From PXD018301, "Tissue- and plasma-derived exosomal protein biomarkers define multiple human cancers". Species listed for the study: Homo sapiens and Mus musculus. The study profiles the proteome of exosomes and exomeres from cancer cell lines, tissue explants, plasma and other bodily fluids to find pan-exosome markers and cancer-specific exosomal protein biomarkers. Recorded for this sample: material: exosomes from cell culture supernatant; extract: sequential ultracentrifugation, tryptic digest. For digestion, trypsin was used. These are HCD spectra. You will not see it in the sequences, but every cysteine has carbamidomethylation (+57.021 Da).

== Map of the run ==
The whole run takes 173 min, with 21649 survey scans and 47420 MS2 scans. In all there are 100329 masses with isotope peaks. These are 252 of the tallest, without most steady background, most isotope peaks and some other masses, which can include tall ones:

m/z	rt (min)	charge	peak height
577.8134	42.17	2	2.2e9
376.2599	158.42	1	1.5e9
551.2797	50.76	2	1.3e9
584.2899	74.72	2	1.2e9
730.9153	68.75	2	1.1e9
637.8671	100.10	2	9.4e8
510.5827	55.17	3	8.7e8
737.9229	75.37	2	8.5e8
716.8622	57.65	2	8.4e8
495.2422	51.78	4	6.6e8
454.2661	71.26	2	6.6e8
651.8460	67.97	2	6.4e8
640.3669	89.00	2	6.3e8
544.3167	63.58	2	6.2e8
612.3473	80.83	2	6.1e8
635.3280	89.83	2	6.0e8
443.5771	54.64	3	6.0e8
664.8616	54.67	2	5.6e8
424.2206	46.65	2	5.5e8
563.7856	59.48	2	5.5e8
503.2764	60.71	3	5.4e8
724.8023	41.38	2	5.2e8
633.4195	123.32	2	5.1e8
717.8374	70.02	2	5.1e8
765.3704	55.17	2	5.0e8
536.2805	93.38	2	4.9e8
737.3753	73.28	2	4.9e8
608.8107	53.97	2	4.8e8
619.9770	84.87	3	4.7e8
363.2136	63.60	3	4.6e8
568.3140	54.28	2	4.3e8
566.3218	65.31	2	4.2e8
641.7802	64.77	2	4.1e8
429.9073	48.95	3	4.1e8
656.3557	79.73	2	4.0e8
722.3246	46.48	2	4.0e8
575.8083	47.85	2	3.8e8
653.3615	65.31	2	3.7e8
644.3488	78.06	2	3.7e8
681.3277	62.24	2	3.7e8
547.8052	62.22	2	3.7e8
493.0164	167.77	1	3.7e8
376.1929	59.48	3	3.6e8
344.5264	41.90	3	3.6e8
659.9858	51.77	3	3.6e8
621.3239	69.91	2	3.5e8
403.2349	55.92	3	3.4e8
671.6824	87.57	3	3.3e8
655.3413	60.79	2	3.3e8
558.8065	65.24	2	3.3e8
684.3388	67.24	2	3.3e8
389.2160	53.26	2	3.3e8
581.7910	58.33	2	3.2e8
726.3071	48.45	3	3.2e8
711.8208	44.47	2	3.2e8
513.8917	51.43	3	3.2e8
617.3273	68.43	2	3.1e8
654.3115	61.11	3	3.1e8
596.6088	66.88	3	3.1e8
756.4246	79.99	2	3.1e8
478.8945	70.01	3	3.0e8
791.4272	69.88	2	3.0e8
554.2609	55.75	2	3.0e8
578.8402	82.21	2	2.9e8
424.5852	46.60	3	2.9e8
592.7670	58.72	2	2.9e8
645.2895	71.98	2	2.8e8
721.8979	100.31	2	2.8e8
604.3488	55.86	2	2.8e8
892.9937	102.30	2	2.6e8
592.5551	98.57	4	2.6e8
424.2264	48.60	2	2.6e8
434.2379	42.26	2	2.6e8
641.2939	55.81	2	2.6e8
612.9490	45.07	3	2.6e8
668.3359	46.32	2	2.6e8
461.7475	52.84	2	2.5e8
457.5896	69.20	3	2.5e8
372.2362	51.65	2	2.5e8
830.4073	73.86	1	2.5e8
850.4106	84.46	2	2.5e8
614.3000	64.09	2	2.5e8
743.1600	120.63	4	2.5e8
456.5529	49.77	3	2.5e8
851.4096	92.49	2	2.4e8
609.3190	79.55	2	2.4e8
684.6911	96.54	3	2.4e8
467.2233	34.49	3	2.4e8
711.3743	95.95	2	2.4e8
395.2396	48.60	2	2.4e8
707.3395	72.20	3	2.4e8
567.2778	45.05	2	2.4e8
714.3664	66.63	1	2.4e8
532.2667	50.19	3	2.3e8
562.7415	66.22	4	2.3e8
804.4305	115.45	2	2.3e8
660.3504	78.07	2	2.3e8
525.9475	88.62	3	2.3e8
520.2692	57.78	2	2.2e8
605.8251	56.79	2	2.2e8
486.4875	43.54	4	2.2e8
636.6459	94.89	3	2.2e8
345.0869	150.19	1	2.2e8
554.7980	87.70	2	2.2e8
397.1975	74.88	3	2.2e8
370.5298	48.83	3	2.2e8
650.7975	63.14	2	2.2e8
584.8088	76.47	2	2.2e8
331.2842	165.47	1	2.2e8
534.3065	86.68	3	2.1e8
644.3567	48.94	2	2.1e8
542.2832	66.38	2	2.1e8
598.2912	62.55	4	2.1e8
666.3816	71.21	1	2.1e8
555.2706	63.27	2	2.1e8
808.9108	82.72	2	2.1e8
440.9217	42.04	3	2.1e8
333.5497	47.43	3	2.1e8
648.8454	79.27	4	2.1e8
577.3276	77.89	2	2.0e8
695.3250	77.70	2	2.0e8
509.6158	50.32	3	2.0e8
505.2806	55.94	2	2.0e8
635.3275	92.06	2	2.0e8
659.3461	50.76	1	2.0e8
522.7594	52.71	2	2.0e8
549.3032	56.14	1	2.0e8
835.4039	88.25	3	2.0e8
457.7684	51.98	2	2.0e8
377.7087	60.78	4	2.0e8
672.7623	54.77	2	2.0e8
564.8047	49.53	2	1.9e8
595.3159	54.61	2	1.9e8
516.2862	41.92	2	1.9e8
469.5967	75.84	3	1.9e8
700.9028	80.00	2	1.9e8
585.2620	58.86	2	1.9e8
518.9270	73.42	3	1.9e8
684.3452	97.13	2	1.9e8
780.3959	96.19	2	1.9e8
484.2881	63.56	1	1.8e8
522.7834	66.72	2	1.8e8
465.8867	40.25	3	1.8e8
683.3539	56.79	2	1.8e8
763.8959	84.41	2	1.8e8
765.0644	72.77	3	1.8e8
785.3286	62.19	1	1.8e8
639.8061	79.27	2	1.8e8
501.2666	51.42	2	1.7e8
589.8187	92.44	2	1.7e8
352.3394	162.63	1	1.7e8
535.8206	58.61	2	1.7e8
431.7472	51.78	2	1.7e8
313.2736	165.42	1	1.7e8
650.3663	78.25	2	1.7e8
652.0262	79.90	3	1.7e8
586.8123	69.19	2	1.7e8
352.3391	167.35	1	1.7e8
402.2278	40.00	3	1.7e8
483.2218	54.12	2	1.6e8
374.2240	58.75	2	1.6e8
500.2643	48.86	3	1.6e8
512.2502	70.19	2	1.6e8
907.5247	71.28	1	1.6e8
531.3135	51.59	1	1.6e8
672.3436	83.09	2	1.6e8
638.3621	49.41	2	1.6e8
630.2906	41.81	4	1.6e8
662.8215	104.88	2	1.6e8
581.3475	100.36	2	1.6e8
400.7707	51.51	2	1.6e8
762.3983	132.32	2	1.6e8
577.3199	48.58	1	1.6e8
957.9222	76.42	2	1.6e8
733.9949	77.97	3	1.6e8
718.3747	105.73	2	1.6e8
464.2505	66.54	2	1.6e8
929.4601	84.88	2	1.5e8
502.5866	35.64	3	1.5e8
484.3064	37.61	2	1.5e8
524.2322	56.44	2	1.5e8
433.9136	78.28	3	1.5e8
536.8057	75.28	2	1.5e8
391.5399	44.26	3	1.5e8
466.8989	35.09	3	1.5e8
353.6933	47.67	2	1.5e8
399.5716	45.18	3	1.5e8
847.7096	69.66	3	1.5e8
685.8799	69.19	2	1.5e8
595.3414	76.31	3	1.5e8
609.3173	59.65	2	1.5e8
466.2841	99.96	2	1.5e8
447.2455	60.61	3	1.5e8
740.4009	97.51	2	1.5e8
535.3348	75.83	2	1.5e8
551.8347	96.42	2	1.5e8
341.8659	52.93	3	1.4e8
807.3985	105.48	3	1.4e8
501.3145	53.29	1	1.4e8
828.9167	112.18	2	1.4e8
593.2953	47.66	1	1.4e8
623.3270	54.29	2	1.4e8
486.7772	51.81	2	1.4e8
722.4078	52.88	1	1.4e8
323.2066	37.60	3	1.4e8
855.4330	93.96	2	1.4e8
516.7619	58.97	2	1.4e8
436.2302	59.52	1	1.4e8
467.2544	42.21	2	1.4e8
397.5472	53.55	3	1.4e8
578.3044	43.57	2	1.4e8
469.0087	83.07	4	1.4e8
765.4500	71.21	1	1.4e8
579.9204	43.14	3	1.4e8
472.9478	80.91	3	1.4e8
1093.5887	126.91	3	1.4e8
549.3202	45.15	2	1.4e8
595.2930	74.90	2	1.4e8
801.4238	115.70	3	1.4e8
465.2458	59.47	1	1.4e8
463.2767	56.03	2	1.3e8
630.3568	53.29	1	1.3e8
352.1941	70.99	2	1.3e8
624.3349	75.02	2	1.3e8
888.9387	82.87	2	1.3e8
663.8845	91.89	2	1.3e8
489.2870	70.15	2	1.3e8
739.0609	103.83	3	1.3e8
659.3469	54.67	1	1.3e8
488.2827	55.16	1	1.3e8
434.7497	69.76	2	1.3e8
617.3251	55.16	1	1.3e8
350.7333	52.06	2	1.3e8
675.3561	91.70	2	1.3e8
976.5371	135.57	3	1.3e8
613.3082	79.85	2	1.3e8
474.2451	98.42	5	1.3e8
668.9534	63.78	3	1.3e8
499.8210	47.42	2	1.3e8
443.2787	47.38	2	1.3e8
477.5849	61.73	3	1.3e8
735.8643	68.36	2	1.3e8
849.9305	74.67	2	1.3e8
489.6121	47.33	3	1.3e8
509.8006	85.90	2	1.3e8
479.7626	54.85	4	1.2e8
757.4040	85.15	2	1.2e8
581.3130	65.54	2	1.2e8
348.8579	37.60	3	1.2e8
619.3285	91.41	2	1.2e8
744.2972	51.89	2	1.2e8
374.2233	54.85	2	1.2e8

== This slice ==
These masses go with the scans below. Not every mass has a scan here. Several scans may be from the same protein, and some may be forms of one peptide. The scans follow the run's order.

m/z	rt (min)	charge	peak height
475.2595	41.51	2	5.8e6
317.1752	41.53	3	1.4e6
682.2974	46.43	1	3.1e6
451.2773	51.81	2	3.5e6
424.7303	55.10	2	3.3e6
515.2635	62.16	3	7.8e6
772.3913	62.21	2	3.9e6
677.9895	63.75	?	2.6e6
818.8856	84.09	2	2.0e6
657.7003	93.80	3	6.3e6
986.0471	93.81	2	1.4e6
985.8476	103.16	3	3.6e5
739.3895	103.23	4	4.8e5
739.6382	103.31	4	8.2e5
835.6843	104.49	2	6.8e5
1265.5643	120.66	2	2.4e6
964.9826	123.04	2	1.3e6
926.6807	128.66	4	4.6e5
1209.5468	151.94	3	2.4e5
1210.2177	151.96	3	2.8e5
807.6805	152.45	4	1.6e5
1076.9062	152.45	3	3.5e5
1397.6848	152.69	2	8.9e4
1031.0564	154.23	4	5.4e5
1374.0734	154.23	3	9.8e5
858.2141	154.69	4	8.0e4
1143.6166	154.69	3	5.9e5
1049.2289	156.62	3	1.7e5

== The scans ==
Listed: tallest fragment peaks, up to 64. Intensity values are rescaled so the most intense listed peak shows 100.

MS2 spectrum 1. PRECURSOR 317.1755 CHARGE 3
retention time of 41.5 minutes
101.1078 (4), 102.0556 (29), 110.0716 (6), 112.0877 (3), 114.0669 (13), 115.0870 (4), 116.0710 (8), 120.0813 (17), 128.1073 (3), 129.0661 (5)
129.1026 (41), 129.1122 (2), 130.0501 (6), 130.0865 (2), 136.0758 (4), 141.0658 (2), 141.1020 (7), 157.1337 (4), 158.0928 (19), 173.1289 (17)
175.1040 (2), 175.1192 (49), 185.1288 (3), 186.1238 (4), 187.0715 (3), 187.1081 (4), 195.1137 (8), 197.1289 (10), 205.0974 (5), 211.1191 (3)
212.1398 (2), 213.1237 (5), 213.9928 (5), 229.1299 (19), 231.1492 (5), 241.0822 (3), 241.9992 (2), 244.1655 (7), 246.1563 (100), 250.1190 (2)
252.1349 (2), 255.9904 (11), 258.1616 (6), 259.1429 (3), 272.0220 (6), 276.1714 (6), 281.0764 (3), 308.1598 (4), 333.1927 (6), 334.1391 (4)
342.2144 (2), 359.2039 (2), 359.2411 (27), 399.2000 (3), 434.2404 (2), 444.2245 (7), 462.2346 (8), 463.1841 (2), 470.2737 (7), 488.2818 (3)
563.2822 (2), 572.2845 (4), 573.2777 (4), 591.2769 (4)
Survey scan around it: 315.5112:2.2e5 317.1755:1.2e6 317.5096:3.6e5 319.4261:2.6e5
Rank 1: KFGEEIAR (very strong, 99%)
Assigned peaks: a1 101.1078; imm E 102.0556; imm R-NH3 112.0877; imm F 120.0813; imm R 129.1122; internal IA-CO 157.1337; y1-NH3 158.0928; y1 175.1192; internal IA 185.1288; internal GE 187.0715; internal FG 205.0974; y2-NH3 229.1299; y2 246.1563; b2-H2O 258.1616; b2-NH3 259.1429; b2 276.1714; b3 333.1927; internal FGE 334.1391; y3-NH3 342.2144; y3 359.2411; a4 434.2404; b4-H2O 444.2245; b4 462.2346; internal FGEE 463.1841; y4-H2O 470.2737; y4 488.2818; a5 563.2822; b5 591.2769

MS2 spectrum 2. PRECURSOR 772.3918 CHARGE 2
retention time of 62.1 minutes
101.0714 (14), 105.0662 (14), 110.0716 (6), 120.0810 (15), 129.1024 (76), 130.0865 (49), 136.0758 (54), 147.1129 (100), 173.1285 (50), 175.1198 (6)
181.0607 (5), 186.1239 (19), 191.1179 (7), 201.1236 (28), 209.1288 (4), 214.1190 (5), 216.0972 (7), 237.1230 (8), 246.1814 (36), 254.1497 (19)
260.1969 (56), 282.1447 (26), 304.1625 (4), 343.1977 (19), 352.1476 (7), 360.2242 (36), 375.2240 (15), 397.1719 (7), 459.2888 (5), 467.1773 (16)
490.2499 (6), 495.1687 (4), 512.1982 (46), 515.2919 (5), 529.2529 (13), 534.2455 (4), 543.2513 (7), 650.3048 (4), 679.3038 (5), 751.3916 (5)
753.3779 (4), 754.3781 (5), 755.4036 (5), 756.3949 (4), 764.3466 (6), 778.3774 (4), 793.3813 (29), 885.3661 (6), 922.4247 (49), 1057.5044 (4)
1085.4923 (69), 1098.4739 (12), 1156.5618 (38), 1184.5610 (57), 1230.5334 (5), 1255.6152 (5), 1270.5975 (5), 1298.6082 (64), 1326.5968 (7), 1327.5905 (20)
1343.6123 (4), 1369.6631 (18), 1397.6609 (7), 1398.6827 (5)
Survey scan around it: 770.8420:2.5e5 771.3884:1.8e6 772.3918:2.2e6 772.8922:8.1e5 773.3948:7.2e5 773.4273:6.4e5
Rank 1: TVASRYDEYVNVK (very strong, 99%)
Assigned peaks: y1-H2O 129.1024; y1-NH3 130.0865; imm Y 136.0758; y1 147.1129; a2 173.1285; internal VN-CO 186.1239; b2 201.1236; internal VN 214.1190; y2 246.1814; b3-H2O 254.1497; y3-NH3 343.1977; y3 360.2242; y4 459.2888; b5 515.2919; b9-H2O++ 534.2455; b9++ 543.2513; y6 751.3916; b7 793.3813; b8 922.4247; b9 1085.4923; a10 1156.5618; b10 1184.5610; y10-NH3 1255.6152; b11 1298.6082; b12 1397.6609

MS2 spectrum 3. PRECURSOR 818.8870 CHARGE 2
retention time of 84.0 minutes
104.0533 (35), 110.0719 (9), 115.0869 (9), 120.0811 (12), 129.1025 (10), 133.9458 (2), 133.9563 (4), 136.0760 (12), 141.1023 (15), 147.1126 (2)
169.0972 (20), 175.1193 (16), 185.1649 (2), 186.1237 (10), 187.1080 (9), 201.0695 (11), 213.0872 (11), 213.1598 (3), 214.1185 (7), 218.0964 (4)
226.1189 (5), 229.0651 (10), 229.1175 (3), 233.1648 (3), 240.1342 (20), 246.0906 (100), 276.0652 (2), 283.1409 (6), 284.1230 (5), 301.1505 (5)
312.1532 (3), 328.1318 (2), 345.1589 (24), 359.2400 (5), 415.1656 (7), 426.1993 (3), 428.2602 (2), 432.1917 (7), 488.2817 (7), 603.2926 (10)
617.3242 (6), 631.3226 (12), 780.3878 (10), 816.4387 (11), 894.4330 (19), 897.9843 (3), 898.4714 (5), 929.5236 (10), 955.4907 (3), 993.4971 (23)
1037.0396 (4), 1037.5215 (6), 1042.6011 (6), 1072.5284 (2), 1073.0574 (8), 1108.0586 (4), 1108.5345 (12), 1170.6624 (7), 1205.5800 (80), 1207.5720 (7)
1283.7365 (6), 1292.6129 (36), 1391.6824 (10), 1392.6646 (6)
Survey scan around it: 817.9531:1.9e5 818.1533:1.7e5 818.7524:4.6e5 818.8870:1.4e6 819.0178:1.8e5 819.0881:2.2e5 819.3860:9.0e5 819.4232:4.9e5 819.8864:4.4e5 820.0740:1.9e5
Rank 1: MNVSPDVNYEELAR (very strong, 99%)
Assigned peaks: imm M 104.0533; imm Y 136.0760; internal VS-H2O 169.0972; y1 175.1193; internal NV-CO 186.1237; internal VS 187.1080; internal PD 213.0872; internal NV 214.1185; a2 218.0964; b2-NH3 229.0651; b2 246.0906; internal NVS-H2O 283.1409; internal NVS 301.1505; internal PDV 312.1532; b3-NH3 328.1318; b3 345.1589; y3 359.2400; b4-NH3 415.1656; internal PDVN 426.1993; b4 432.1917; y4 488.2817; y10++ 603.2926; y5 617.3242; y6 780.3878; y7 894.4330; y8 993.4971; y9 1108.5345; y10 1205.5800; y11 1292.6129; y12 1391.6824
Looks chimeric with: AAPAAYDASDTHLQILGKPVMER [z=3] - b3 240.1342; y5 631.3226; y7 816.4387; y8 929.5236; y9 1042.6011; y10 1170.6624

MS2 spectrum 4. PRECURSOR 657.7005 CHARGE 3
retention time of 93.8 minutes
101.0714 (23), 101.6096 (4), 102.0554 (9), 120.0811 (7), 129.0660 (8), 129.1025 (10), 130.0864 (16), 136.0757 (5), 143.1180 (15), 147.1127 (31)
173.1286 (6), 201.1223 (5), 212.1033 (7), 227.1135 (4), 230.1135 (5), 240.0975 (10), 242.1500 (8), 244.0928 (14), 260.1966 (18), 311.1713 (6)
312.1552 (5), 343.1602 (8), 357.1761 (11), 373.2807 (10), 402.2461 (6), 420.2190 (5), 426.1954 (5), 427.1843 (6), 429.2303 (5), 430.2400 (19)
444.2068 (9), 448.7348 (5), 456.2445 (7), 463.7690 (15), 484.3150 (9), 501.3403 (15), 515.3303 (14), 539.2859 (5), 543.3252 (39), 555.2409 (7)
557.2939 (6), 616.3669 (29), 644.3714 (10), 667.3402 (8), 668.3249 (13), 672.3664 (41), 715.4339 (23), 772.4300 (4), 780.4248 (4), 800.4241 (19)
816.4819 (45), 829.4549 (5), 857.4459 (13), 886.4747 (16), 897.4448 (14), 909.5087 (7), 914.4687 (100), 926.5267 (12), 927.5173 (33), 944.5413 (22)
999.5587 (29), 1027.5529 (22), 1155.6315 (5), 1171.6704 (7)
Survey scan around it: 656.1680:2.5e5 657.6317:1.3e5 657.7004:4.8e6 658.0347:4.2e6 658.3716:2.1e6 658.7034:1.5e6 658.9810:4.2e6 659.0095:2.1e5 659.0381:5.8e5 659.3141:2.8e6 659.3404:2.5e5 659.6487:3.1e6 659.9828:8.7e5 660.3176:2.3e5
Rank 1: SRSVIEQGGIQTVDQLIK (very strong, 99%)
Assigned peaks: imm Q 101.0714; imm E 102.0554; y1-H2O 129.1025; y1-NH3 130.0864; y1 147.1127; internal TV-CO 173.1286; internal TV 201.1223; internal QT-H2O 212.1033; b2-NH3 227.1135; internal QT 230.1135; internal IQ 242.1500; internal DQ 244.0928; y2 260.1966; internal VDQ 343.1602; internal DQL 357.1761; y3 373.2807; a4 402.2461; b8-H2O++ 420.2190; b8++ 429.2303; b4 430.2400; internal QTVD 444.2068; b9-H2O++ 448.7348; internal VDQL 456.2445; y8-H2O++ 463.7690; y4-NH3 484.3150; y4 501.3403; a5 515.3303; b5 543.3252; y5 616.3669; a6 644.3714; b6 672.3664; y6 715.4339; a7 772.4300; b7 800.4241; y7 816.4819; a8 829.4549; b8 857.4459; a9 886.4747; b9-NH3 897.4448; b9 914.4687; y8-H2O 926.5267; y8-NH3 927.5173; y8 944.5413; a10 999.5587; b10 1027.5529; y11 1171.6704

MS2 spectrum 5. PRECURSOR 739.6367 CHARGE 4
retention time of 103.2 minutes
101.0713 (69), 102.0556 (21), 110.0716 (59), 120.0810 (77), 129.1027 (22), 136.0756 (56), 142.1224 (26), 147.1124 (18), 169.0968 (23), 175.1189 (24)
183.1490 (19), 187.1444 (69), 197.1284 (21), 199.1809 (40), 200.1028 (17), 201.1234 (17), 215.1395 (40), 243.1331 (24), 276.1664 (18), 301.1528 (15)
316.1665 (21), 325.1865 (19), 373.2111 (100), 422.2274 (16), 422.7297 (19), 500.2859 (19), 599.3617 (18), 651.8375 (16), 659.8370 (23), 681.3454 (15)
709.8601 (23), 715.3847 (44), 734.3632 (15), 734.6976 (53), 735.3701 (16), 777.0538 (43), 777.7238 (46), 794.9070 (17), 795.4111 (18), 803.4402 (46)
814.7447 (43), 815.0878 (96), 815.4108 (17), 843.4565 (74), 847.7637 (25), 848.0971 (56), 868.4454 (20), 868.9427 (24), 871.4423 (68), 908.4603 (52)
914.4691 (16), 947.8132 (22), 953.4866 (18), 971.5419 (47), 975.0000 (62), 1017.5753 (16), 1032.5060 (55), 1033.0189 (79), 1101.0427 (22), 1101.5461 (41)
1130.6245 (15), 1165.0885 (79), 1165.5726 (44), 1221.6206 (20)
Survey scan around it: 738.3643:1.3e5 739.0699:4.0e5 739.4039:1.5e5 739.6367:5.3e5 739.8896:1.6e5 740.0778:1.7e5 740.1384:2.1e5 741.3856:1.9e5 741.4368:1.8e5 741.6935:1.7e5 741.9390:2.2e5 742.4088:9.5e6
Rank 1: ITQAVLGAHDGGVFGLCALRDGTLVSGGGR via the M+1 peak (very strong, 99%)
Assigned peaks: imm Q 101.0713; imm H 110.0716; imm F 120.0810; y1 175.1189; a2 187.1444; b2-H2O 197.1284; internal QA 200.1028; b2 215.1395; b3-H2O 325.1865; y14++ 709.8601; y22+++ 734.3632; y22+++ isotope 734.6976; y24+++ 777.0538; y16++ 794.9070; y16++ isotope 795.4111; y9 803.4402; y25+++ 814.7447; y26+++ 847.7637; y26+++ isotope 848.0971; y17++ 868.4454; y17++ isotope 868.9427; y27+++ 871.4423; b28+++ 908.4603; y29+++ 947.8132; y20++ 975.0000; y21++ 1032.5060; y22++ 1101.0427; y22++ isotope 1101.5461; y24++ 1165.0885; y25++ 1221.6206

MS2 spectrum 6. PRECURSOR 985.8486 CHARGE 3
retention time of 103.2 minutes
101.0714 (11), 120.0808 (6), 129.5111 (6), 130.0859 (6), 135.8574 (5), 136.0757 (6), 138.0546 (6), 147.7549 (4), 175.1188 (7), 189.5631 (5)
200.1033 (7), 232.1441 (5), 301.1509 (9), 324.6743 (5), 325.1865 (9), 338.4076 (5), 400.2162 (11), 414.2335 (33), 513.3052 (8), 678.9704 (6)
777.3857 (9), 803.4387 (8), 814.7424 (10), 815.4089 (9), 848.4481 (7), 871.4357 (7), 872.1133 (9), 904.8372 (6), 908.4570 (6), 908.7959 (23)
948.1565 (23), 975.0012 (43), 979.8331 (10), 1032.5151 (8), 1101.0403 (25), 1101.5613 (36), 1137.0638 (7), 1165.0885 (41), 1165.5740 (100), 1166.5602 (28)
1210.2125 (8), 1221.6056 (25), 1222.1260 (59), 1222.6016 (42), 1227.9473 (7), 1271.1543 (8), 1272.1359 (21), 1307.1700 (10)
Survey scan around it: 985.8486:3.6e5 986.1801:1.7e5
Rank 1: ITQAVLGAHDGGVFGLCALRDGTLVSGGGR via the M+1 peak (strong, 90%)
Assigned peaks: imm Q 101.0714; imm F 120.0808; y1 175.1188; y2 232.1441; internal TQA 301.1509; b3-H2O 325.1865; internal TQAV 400.2162; b4 414.2335; b5 513.3052; y9 803.4387; y20++ 975.0012; p-NH3+++ 979.8331; y21++ 1032.5151; y22++ 1101.0403; y24++ 1165.0885; y25++ 1221.6056; y26++ 1271.1543

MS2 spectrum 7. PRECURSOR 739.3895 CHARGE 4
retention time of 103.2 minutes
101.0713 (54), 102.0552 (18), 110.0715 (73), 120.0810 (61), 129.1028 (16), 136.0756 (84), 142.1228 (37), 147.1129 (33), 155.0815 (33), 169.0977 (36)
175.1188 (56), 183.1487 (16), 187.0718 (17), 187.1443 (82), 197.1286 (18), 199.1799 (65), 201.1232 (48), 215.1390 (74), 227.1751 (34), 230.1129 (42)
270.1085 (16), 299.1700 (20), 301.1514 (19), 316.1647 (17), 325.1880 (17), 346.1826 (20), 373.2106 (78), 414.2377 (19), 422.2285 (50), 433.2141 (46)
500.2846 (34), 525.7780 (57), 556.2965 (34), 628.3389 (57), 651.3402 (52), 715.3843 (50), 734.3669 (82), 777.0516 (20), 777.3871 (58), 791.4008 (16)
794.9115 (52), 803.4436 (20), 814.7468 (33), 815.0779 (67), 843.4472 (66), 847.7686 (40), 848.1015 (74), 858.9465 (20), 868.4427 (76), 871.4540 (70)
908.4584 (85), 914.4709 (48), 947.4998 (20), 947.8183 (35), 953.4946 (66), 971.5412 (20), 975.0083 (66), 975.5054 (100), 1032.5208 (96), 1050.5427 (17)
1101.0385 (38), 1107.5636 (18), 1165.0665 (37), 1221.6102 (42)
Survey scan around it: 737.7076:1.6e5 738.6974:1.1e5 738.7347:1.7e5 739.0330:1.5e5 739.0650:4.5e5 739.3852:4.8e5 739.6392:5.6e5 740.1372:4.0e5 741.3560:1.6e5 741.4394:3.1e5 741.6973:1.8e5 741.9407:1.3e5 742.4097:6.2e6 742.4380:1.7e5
Rank 1: ITQAVLGAHDGGVFGLCALRDGTLVSGGGR (very strong, 99%)
Assigned peaks: imm Q 101.0713; imm H 110.0715; imm F 120.0810; y1 175.1188; a2 187.1443; b2-H2O 197.1286; b2 215.1390; internal TQ 230.1129; internal QAV 299.1700; internal TQA 301.1514; b3-H2O 325.1880; y4 346.1826; b4 414.2377; y5 433.2141; y7-NH3 628.3389; y22+++ 734.3669; y24+++ 777.0516; y16++ 794.9115; y9 803.4436; y25+++ 814.7468; y25+++ isotope 815.0779; y26+++ 847.7686; y26+++ isotope 848.1015; y17++ 868.4427; y27+++ 871.4540; b28+++ 908.4584; y29+++ 947.8183; y20++ 975.0083; y20++ isotope 975.5054; y21++ 1032.5208; y22++ 1101.0385; y24++ 1165.0665; y25++ 1221.6102

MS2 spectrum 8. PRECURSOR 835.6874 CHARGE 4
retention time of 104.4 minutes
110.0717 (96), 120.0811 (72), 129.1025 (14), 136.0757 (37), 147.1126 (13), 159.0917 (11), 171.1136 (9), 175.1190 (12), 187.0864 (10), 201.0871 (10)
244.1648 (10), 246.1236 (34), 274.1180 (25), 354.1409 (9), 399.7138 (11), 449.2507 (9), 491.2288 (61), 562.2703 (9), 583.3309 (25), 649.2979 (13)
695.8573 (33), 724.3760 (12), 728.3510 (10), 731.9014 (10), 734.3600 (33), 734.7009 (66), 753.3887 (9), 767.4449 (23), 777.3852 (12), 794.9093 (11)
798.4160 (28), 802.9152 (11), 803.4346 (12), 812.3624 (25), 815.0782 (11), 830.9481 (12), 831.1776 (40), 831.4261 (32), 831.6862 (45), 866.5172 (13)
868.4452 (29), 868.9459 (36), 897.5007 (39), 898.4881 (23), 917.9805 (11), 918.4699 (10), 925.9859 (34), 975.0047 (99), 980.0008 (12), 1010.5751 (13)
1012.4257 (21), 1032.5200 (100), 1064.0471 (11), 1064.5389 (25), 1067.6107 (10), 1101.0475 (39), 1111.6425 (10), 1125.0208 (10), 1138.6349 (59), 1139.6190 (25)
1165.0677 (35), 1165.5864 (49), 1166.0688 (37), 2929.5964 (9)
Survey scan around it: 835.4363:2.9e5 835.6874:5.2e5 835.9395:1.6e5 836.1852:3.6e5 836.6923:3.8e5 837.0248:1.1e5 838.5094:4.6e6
Rank 1: GGNRITQAVLGAHDGGVFGLCALRDGTLVSGGGR via the M+1 peak (strong, 90%)
Assigned peaks: imm H 110.0717; imm F 120.0811; internal AV 171.1136; y1 175.1190; b8++ 399.7138; b9++ 449.2507; b14++ 695.8573; b15++ 724.3760; y22+++ 734.3600; y22+++ isotope 734.7009; y16++ 794.9093; b8 798.4160; y9 803.4346; p-NH3++++ 831.1776; p-NH3++++ isotope 831.4261; y17++ 868.4452; y17++ isotope 868.9459; b9 897.5007; y18++ 917.9805; y10 918.4699; y20++ 975.0047; b10 1010.5751; y21++ 1032.5200; b11 1067.6107; y22++ 1101.0475; b12 1138.6349; y24++ 1165.0677

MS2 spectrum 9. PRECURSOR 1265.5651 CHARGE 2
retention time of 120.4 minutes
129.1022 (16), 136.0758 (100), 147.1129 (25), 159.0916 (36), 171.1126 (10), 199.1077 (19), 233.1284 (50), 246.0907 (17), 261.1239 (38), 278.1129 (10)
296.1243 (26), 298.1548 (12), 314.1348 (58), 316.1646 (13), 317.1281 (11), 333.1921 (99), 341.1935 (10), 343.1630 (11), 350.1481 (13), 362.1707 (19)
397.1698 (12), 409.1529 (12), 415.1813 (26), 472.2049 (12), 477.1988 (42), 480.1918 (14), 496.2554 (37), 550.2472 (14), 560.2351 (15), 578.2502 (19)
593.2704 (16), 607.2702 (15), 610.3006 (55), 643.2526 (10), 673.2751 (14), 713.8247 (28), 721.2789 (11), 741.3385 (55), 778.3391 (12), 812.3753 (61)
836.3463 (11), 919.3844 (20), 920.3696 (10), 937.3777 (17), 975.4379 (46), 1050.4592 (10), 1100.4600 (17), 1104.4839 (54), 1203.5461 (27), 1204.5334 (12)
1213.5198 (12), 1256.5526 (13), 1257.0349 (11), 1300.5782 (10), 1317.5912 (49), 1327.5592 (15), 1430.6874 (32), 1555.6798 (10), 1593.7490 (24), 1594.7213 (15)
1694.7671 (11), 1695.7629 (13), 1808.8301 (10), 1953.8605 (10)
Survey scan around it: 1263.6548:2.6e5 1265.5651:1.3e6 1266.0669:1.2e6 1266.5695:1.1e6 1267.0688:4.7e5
Rank 1: YPTDTGSNAYLNVDYVM[Oxidation]NYWK (very strong, 99%)
Assigned peaks: y1-H2O 129.1022; imm Y 136.0758; y1 147.1129; imm W 159.0916; internal PT-CO 171.1126; internal PT 199.1077; a2 233.1284; b2 261.1239; internal NY 278.1129; internal PTD-H2O 296.1243; internal PTD 314.1348; y2-NH3 316.1646; y2 333.1921; internal YW 350.1481; b3 362.1707; internal PTDT 415.1813; internal PTDTG 472.2049; b4 477.1988; y3 496.2554; a5 550.2472; b5-H2O 560.2351; b5 578.2502; y4-NH3 593.2704; y4 610.3006; y12++ 812.3753; b8 836.3463; p-H2O++ 1256.5526; y14 1808.8301

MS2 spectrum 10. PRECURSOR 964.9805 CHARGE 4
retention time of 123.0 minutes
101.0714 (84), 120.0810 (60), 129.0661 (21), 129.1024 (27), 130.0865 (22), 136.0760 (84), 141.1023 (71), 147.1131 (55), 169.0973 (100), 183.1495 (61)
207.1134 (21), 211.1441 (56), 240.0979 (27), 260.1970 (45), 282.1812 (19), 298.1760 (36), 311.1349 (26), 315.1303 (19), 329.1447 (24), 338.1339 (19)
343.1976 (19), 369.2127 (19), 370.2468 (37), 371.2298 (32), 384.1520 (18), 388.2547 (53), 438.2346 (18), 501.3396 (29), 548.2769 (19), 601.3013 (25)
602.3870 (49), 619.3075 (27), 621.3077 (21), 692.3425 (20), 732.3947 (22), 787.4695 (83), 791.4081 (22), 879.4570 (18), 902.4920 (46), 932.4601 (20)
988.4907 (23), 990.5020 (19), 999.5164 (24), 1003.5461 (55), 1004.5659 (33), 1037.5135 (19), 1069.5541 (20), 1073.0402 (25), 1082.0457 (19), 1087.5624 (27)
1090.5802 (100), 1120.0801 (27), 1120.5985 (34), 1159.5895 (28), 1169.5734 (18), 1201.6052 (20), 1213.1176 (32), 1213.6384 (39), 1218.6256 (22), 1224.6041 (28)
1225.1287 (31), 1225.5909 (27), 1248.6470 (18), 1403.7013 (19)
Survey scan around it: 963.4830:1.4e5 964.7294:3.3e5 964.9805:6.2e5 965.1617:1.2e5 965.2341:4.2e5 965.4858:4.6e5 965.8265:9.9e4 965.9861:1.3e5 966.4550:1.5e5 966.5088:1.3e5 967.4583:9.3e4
Rank 1: N[Deamidated]LLPNIESPVTRQEKM[Oxidation]ATVWDEAEQDGIGEEVLK via the M+1 peak (very weak, 35%); or NLLPN[Deamidated]IESPVTRQEKM[Oxidation]ATVWDEAEQDGIGEEVLK via the M+1 peak (very weak, 15%)
Assigned peaks, assuming the first: imm Q 101.0714; y1-H2O 129.1024; y1-NH3 130.0865; y1 147.1131; y2 260.1970; b13++ 732.3947; y10-H2O 1069.5541; y10 1087.5624

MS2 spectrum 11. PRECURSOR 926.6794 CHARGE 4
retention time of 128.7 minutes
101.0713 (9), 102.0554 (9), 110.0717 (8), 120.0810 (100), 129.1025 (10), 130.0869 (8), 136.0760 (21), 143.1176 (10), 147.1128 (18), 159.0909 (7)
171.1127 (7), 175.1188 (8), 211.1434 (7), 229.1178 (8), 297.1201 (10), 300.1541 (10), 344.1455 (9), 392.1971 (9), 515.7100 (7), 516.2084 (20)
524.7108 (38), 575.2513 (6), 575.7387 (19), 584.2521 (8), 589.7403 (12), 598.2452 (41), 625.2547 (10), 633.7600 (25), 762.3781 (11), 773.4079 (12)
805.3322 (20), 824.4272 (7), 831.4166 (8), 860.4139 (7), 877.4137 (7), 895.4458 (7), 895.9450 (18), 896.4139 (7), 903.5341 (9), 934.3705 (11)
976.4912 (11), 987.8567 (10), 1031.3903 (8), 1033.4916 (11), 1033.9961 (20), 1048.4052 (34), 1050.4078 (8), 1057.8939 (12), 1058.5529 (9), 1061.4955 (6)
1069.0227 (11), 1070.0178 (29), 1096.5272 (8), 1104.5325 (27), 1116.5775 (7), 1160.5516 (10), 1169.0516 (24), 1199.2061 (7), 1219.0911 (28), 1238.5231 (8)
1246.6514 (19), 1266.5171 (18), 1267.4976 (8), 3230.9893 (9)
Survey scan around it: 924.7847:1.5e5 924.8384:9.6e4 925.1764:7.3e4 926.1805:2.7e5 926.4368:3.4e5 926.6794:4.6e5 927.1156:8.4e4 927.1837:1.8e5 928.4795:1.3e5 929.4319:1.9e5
Rank 1: QMREMEENFAVEAANYQDTIGRLQDEIQNMK via the M+2 peak (very strong, 98%)
Assigned peaks: a1 101.0713; imm E 102.0554; imm F 120.0810; y1-H2O 129.1025; y1-NH3 130.0869; imm Y 136.0760; internal AV-CO 143.1176; y1 147.1128; internal AV 171.1127; internal VE 229.1178; internal AVE 300.1541; y3 392.1971; b8-H2O++ 515.7100; b8-NH3++ 516.2084; b8++ 524.7108; b9-NH3++ 589.7403; b9++ 598.2452; b10-NH3++ 625.2547; b10++ 633.7600; y6 762.3781; y13++ 773.4079; b6 805.3322; y7 877.4137; b7 934.3705; y16++ 976.4912; b8-NH3 1031.3903; y17++ 1033.4916; y17++ isotope 1033.9961; b8 1048.4052; b27+++ 1061.4955; y18++ 1069.0227; y19++ 1104.5325; y20-NH3++ 1160.5516; y20++ 1169.0516; a10 1238.5231; b10 1266.5171

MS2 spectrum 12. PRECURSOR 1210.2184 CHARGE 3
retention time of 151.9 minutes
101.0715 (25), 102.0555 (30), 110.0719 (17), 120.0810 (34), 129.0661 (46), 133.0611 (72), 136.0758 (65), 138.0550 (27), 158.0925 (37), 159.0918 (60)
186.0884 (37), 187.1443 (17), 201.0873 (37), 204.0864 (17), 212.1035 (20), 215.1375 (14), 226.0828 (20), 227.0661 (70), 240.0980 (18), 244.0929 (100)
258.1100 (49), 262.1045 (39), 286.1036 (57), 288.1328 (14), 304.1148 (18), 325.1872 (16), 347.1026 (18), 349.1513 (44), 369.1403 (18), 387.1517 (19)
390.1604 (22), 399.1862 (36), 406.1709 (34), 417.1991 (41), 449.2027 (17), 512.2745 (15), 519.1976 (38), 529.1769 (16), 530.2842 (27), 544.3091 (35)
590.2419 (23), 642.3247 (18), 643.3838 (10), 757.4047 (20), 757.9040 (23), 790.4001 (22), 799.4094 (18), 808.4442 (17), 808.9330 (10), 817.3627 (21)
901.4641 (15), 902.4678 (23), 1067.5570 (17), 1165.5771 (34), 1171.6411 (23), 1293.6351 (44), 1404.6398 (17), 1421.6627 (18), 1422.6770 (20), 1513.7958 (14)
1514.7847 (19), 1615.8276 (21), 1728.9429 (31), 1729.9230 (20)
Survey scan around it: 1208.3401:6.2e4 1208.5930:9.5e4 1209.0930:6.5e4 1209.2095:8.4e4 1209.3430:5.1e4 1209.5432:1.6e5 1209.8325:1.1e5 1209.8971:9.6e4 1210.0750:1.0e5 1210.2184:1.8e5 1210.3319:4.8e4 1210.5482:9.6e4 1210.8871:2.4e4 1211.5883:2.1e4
Rank 1: DSTLIMQLLRDNLTLWTSDSAGEECDAAEGAEN via the M+3 peak (moderate, 70%); or DSTLIMQLLRDN[Deamidated]LTLWTSDSAGEECDAAEGAEN via the M+2 peak (very weak, 20%)
A deamidated peptide is hard to tell from a heavier isotope of the unmodified one.
Assigned peaks, assuming the first: imm Q 101.0715; imm E 102.0555; y1 133.0611; imm W 159.0918; internal AGE-H2O 240.0980; y2-H2O 244.0929; internal AGE 258.1100; y2 262.1045; b3-H2O 286.1036; b3 304.1148; internal CDA 347.1026; internal AGEE 387.1517; y4 390.1604; b4-H2O 399.1862; b4 417.1991; b5-H2O 512.2745; y5 519.1976; b5 530.2842; y6 590.2419; b13++ 757.4047; b13++ isotope 757.9040; b14-NH3++ 799.4094; b8 902.4678; b10 1171.6411; b13 1513.7958

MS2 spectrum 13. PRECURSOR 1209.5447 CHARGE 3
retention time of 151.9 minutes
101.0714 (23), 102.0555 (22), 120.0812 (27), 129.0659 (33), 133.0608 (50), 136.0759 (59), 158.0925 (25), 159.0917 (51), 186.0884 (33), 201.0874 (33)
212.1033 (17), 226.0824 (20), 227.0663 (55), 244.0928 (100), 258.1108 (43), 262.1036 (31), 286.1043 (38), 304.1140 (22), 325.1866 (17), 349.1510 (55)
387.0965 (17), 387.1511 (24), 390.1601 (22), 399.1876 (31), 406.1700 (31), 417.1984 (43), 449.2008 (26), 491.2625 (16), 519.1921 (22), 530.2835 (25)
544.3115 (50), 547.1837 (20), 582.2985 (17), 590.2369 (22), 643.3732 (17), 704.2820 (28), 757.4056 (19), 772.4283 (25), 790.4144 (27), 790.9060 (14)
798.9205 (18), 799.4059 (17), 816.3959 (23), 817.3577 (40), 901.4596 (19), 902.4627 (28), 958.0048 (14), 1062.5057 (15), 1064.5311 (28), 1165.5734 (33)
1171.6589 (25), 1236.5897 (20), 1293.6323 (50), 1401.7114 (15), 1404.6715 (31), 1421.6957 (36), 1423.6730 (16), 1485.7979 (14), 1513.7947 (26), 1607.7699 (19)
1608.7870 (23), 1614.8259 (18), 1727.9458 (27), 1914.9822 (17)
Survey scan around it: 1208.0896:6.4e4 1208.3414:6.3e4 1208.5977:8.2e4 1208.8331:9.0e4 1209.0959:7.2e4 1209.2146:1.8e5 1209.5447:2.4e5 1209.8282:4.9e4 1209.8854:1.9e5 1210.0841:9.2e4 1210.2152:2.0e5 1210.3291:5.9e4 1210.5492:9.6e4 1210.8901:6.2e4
Rank 1: DSTLIMQLLRDNLTLWTSDSAGEECDAAEGAEN via the M+1 peak (strong, 85%); or DSTLIMQLLRDN[Deamidated]LTLWTSDSAGEECDAAEGAEN (very weak, 5%)
A deamidated peptide is hard to tell from a heavier isotope of the unmodified one.
Assigned peaks, assuming the first: imm Q 101.0714; imm E 102.0555; y1 133.0608; imm W 159.0917; y2-H2O 244.0928; internal AGE 258.1108; y2 262.1036; b3-H2O 286.1043; b3 304.1140; internal AGEE 387.1511; y4 390.1601; b4-H2O 399.1876; b4 417.1984; b5 530.2835; y6 590.2369; b13++ 757.4056; b14-H2O++ 798.9205; b14-NH3++ 799.4059; b8 902.4627; b10 1171.6589; b13 1513.7947; b14 1614.8259; b15 1727.9458

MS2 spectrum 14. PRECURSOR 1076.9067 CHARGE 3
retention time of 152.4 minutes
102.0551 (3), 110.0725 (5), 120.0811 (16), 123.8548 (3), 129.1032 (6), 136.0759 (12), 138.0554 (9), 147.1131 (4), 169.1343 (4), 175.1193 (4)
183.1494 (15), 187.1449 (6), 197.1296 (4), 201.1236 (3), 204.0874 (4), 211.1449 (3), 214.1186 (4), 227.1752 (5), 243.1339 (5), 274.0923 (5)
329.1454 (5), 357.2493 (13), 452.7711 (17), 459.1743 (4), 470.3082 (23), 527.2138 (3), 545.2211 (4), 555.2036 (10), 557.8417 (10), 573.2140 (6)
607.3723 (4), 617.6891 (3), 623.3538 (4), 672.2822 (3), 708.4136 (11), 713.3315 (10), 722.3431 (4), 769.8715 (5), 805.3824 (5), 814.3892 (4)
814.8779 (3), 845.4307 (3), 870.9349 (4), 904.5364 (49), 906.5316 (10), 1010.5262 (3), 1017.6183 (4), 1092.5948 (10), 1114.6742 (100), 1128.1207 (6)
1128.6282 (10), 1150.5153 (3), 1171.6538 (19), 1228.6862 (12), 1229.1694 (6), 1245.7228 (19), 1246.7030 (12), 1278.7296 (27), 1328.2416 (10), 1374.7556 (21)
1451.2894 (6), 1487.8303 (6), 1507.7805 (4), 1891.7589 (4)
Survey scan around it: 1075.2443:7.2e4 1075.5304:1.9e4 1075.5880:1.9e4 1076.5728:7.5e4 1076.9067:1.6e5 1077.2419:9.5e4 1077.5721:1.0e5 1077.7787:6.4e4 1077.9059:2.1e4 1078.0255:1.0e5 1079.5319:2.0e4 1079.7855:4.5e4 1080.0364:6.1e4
Rank 1: GGVEDEVTLSAYITIALLEM[Oxidation]SLPVTHPVVR via the M+3 peak (weak, 60%)
Assigned peaks: imm E 102.0551; imm H 110.0725; imm Y 136.0759; y1 175.1193; b3 214.1186; y8++ 452.7711; y4 470.3082; y5 607.3723; y6 708.4136; y8 904.5364; y9 1017.6183

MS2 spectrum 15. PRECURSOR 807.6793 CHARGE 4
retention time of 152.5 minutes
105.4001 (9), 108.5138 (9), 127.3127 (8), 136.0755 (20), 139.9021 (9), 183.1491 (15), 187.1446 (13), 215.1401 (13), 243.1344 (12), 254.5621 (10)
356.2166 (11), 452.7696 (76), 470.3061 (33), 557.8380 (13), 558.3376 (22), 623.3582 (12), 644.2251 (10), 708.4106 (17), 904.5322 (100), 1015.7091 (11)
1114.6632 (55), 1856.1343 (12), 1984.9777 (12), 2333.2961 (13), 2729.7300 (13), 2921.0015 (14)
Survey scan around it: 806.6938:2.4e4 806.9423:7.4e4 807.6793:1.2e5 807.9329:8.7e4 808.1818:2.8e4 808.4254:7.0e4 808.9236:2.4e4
Rank 1: GGVEDEVTLSAYITIALLEM[Oxidation]SLPVTHPVVR via the M+2 peak (weak, 60%)
Assigned peaks: imm Y 136.0755; internal TL-CO 187.1446; internal TL 215.1401; internal LE 243.1344; internal LLE 356.2166; y8++ 452.7696; y4 470.3061; y6 708.4106; y8 904.5322

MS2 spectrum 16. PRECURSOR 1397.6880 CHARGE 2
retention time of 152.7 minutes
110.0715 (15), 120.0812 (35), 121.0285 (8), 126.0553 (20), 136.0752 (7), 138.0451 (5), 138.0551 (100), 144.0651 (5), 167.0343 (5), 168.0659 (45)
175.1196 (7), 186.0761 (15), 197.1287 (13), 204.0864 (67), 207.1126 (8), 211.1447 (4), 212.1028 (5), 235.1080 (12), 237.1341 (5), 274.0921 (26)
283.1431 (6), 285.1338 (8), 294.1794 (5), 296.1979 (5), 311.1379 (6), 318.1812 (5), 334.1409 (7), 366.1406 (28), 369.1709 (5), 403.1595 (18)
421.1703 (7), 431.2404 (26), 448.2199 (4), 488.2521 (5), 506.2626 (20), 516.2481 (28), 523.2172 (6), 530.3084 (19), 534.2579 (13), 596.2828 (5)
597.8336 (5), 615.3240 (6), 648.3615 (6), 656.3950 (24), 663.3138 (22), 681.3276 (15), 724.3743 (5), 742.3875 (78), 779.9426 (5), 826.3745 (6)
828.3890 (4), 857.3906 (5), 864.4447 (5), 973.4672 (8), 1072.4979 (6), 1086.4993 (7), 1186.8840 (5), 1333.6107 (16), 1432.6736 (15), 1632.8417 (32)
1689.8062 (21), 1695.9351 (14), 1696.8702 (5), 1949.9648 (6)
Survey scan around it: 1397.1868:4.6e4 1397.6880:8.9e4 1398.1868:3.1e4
Rank 1: SFEGLFYFLGSIVNFSQDPDVHFK via the M+1 peak (very strong, 99%)
Assigned peaks: imm H 110.0715; imm F 120.0812; imm Y 136.0752; a2 207.1126; b2 235.1080; internal VH 237.1341; internal FY-CO 283.1431; internal HF 285.1338; y2 294.1794; internal FY 311.1379; internal GLF 318.1812; internal FEG 334.1409; b4-H2O 403.1595; b4 421.1703; y3 431.2404; internal VNFS 448.2199; a5 506.2626; b5-H2O 516.2481; y4 530.3084; b5 534.2579; internal PDVHF 596.2828; b6-H2O 663.3138; b6 681.3276; y6-H2O 724.3743; y6 742.3875; b7-H2O 826.3745; y9 1072.4979; y11 1333.6107; y12 1432.6736; y15 1689.8062; y17 1949.9648

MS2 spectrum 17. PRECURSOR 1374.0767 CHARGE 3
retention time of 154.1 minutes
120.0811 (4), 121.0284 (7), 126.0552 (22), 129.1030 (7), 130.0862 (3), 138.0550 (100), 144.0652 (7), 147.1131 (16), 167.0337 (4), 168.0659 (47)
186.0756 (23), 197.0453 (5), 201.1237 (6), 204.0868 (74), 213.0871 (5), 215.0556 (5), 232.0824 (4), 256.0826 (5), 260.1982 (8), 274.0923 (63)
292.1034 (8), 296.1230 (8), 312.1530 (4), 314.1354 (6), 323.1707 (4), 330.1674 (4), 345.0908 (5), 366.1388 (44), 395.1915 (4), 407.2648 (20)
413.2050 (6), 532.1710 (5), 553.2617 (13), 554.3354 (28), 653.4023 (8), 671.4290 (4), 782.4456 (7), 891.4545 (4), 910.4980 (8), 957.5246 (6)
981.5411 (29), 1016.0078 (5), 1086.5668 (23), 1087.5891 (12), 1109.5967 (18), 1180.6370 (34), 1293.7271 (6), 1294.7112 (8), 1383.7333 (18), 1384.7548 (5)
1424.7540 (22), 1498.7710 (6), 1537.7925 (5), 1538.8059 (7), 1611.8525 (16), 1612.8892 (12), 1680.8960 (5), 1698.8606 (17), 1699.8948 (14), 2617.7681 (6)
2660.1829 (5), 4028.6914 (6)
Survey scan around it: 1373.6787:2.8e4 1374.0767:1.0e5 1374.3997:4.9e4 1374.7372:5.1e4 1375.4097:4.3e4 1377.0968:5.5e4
Rank 1: ETVLSALSREPTVDISPDTVGTLSLIMLAQAQEVFFLK via the M+1 peak (very strong, 99%)
Assigned peaks: imm F 120.0811; y1-H2O 129.1030; y1-NH3 130.0862; y1 147.1131; b2-H2O 213.0871; y2 260.1982; internal PDT-H2O 296.1230; b3-H2O 312.1530; internal PDT 314.1354; b3 330.1674; y3 407.2648; internal PTVD 413.2050; y4 554.3354; y5 653.4023; y6 782.4456; y7 910.4980; b9 957.5246; y8 981.5411; b10 1086.5668; y9 1109.5967; y10 1180.6370; y11 1293.7271; b13 1383.7333; y12 1424.7540; b14 1498.7710; b15 1611.8525; b16-H2O 1680.8960; b16 1698.8606

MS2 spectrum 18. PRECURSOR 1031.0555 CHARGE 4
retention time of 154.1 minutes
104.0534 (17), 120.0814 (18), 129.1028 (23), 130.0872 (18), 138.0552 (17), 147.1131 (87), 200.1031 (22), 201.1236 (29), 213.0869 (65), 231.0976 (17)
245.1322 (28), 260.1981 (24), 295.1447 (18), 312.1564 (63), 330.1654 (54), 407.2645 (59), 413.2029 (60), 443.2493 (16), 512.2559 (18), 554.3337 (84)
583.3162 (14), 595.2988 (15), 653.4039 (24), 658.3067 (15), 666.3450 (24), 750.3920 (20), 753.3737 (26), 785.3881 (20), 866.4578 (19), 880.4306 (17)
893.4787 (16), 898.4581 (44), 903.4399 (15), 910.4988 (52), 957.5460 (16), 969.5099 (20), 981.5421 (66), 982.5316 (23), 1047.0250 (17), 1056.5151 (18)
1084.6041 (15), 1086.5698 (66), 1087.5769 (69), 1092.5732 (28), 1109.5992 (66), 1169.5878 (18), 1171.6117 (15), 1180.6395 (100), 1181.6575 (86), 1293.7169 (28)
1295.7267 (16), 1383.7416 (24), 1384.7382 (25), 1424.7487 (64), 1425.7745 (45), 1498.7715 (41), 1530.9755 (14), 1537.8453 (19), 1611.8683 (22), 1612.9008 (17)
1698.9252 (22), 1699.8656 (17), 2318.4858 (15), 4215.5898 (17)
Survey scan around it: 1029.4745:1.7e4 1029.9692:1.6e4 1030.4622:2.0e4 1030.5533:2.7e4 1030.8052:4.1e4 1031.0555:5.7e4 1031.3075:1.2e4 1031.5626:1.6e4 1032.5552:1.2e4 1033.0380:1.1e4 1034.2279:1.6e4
Rank 1: ETVLSALSREPTVDISPDTVGTLSLIMLAQAQEVFFLK via the M+2 peak (very strong, 99%)
Assigned peaks: imm M 104.0534; imm F 120.0814; y1-H2O 129.1028; y1-NH3 130.0872; y1 147.1131; internal AQ 200.1031; internal TV 201.1236; b2-H2O 213.0869; b2 231.0976; internal IM 245.1322; y2 260.1981; internal FF 295.1447; b3-H2O 312.1564; b3 330.1654; y3 407.2645; internal PTVD 413.2029; b4 443.2493; y4 554.3337; b6-H2O 583.3162; y5 653.4039; y7-NH3 893.4787; y7 910.4988; b9 957.5460; y8 981.5421; b20-H2O++ 1047.0250; b10 1086.5698; b10 isotope 1087.5769; y9-NH3 1092.5732; y9 1109.5992; y10 1180.6395; y11 1293.7169; b13 1383.7416; b13 isotope 1384.7382; y12 1424.7487; b14 1498.7715; y13 1537.8453; b15 1611.8683

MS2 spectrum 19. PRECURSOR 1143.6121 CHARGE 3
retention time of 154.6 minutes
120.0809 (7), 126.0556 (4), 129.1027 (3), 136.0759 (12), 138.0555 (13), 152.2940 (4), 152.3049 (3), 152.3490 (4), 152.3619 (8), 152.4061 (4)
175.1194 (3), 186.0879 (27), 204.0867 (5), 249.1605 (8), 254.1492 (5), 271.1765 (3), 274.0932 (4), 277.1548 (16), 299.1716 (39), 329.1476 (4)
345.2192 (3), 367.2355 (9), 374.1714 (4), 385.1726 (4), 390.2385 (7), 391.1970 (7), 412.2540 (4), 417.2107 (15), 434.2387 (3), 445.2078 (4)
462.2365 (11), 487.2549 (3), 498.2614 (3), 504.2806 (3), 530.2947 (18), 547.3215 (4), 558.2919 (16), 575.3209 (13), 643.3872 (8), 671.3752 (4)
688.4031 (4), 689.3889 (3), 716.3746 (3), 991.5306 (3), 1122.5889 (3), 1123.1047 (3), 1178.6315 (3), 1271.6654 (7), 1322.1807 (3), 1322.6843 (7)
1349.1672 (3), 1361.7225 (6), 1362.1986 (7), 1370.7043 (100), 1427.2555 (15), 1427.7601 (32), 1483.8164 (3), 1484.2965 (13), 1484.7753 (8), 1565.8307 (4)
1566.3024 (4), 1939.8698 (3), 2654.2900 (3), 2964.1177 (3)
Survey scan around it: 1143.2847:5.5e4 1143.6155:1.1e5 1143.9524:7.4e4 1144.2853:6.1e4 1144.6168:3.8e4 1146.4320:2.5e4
Rank 1: ANLYLLPTGEIVYFVASVAVLYSVEEQRQR via the M+1 peak (strong, 85%)
Assigned peaks: imm F 120.0809; imm Y 136.0759; y1 175.1194; b2 186.0879; internal LY-CO 249.1605; a3 271.1765; internal LY 277.1548; b3 299.1716; internal PTGE 385.1726; internal LYL 390.2385; internal NLY 391.1970; a4 434.2387; b4-NH3 445.2078; b4 462.2365; internal NLYL 504.2806; a5 547.3215; b5-NH3 558.2919; b5 575.3209; b6-NH3 671.3752; b6 688.4031; y5 716.3746; y20++ 1178.6315; y22++ 1271.6654; y23++ 1322.1807; y23++ isotope 1322.6843; y24-H2O++ 1361.7225; y24-NH3++ 1362.1986; y24++ 1370.7043; y25++ 1427.2555; y25++ isotope 1427.7601; y26++ 1483.8164

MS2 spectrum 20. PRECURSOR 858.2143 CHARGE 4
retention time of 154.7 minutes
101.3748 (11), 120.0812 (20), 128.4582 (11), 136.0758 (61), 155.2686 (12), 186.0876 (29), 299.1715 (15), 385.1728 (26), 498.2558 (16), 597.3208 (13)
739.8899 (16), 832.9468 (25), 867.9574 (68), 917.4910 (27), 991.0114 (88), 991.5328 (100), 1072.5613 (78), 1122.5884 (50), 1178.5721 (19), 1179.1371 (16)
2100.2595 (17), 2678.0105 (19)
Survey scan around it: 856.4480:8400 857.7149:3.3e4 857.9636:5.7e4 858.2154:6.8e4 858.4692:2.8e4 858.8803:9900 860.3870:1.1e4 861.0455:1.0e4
Rank 1: ANLYLLPTGEIVYFVASVAVLYSVEEQRQR via the M+2 peak (weak, 60%)
Assigned peaks: imm F 120.0812; imm Y 136.0758; b2 186.0876; b3 299.1715; internal PTGE 385.1728; internal PTGEI 498.2558; internal PTGEIV 597.3208; y15++ 867.9574; y16++ 917.4910; y17++ 991.0114; b10 1072.5613

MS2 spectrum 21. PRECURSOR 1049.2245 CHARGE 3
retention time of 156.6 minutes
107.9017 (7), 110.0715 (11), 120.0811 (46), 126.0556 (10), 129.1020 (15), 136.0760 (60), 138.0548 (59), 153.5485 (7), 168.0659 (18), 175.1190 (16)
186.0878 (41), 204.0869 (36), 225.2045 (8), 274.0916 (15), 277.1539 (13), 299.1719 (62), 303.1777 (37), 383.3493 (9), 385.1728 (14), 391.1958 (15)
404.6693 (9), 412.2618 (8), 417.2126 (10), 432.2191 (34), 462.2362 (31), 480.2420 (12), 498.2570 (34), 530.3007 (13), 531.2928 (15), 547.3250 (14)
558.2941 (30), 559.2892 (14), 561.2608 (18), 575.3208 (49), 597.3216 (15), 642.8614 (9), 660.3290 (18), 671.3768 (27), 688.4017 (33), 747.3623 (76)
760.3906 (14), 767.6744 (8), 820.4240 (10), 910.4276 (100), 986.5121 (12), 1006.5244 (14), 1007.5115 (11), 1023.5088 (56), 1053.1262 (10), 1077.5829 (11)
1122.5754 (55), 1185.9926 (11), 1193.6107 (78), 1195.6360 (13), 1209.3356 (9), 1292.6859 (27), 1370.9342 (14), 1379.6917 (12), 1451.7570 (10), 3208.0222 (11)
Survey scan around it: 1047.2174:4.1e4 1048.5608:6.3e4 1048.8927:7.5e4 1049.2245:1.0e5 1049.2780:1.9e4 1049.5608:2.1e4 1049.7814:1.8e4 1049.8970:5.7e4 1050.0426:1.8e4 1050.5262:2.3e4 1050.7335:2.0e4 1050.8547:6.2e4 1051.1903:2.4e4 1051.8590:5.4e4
Rank 1: ANLYLLPTGEIVYFVASVAVLYSVEEQR via the M+2 peak (very strong, 99%)
Assigned peaks: imm F 120.0811; imm Y 136.0760; y1 175.1190; b2 186.0878; internal LY 277.1539; b3 299.1719; y2 303.1777; internal PTGE 385.1728; internal NLY 391.1958; y3 432.2191; b4 462.2362; internal PTGEI 498.2570; a5 547.3250; b5-NH3 558.2941; y4 561.2608; b5 575.3208; y10++ 597.3216; y5 660.3290; b6-NH3 671.3768; b6 688.4017; y6 747.3623; y7 910.4276; y8 1023.5088; y9 1122.5754; y10 1193.6107; y11 1292.6859

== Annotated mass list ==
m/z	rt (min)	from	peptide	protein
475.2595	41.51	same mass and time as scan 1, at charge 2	KFGEEIAR	PDCD6IP
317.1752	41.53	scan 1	KFGEEIAR	PDCD6IP
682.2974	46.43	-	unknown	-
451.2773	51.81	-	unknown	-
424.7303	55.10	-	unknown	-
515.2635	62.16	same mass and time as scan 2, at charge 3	TVASRYDEYVNVK	PDCD6IP
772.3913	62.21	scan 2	TVASRYDEYVNVK	PDCD6IP
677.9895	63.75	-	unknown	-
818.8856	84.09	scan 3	MNVSPDVNYEELAR	PSMC3
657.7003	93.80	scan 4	SRSVIEQGGIQTVDQLIK	PDCD6IP
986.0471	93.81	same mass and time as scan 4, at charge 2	SRSVIEQGGIQTVDQLIK	PDCD6IP
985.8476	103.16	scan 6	ITQAVLGAHDGGVFGLCALRDGTLVSGGGR via the M+1 peak	EML2
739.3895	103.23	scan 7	ITQAVLGAHDGGVFGLCALRDGTLVSGGGR	EML2
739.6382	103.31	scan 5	ITQAVLGAHDGGVFGLCALRDGTLVSGGGR via the M+1 peak	EML2
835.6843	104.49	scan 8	GGNRITQAVLGAHDGGVFGLCALRDGTLVSGGGR via the M+1 peak	EML2
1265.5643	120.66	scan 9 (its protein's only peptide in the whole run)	YPTDTGSNAYLNVDYVM[Oxidation]NYWK	CHIA (rests on one peptide)
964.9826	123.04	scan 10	N[Deamidated]LLPNIESPVTRQEKM[Oxidation]ATVWDEAEQDGIGEEVLK via the M+1 peak (only a guess)	PSMC3, if the peptide is right
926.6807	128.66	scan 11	QMREMEENFAVEAANYQDTIGRLQDEIQNMK via the M+2 peak	VIM
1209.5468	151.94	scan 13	DSTLIMQLLRDNLTLWTSDSAGEECDAAEGAEN via the M+1 peak	YWHAQ
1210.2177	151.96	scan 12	DSTLIMQLLRDNLTLWTSDSAGEECDAAEGAEN via the M+3 peak (uncertain)	YWHAQ
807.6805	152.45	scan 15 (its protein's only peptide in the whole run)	GGVEDEVTLSAYITIALLEM[Oxidation]SLPVTHPVVR via the M+2 peak (uncertain)	A2m, if the peptide is right (rests on one peptide)
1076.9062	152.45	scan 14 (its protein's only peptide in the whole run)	GGVEDEVTLSAYITIALLEM[Oxidation]SLPVTHPVVR via the M+3 peak (uncertain)	A2m, if the peptide is right (rests on one peptide)
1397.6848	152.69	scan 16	SFEGLFYFLGSIVNFSQDPDVHFK via the M+1 peak	CLTC
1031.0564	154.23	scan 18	ETVLSALSREPTVDISPDTVGTLSLIMLAQAQEVFFLK via the M+2 peak	PDCD6IP
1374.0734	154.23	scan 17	ETVLSALSREPTVDISPDTVGTLSLIMLAQAQEVFFLK via the M+1 peak	PDCD6IP
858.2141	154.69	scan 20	ANLYLLPTGEIVYFVASVAVLYSVEEQRQR via the M+2 peak (uncertain)	EML2, if the peptide is right
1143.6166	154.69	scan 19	ANLYLLPTGEIVYFVASVAVLYSVEEQRQR via the M+1 peak	EML2
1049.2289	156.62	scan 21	ANLYLLPTGEIVYFVASVAVLYSVEEQR via the M+2 peak	EML2

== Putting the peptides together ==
- Scans 1, 2, 4, 17 and 18: 4 peptides of Programmed cell death 6-interacting protein (PDCD6IP, Q8WUM4). These scans cover residues 165-202, 269-276, 286-298 and 421-438 of its 868 residues.
- Scans 5, 6, 7, 8, 19 and 21: 4 peptides of Echinoderm microtubule-associated protein-like 2 (EML2, O95834). These scans cover residues 70-99 and 281-314 of its 649 residues. Scan 20 may belong here too.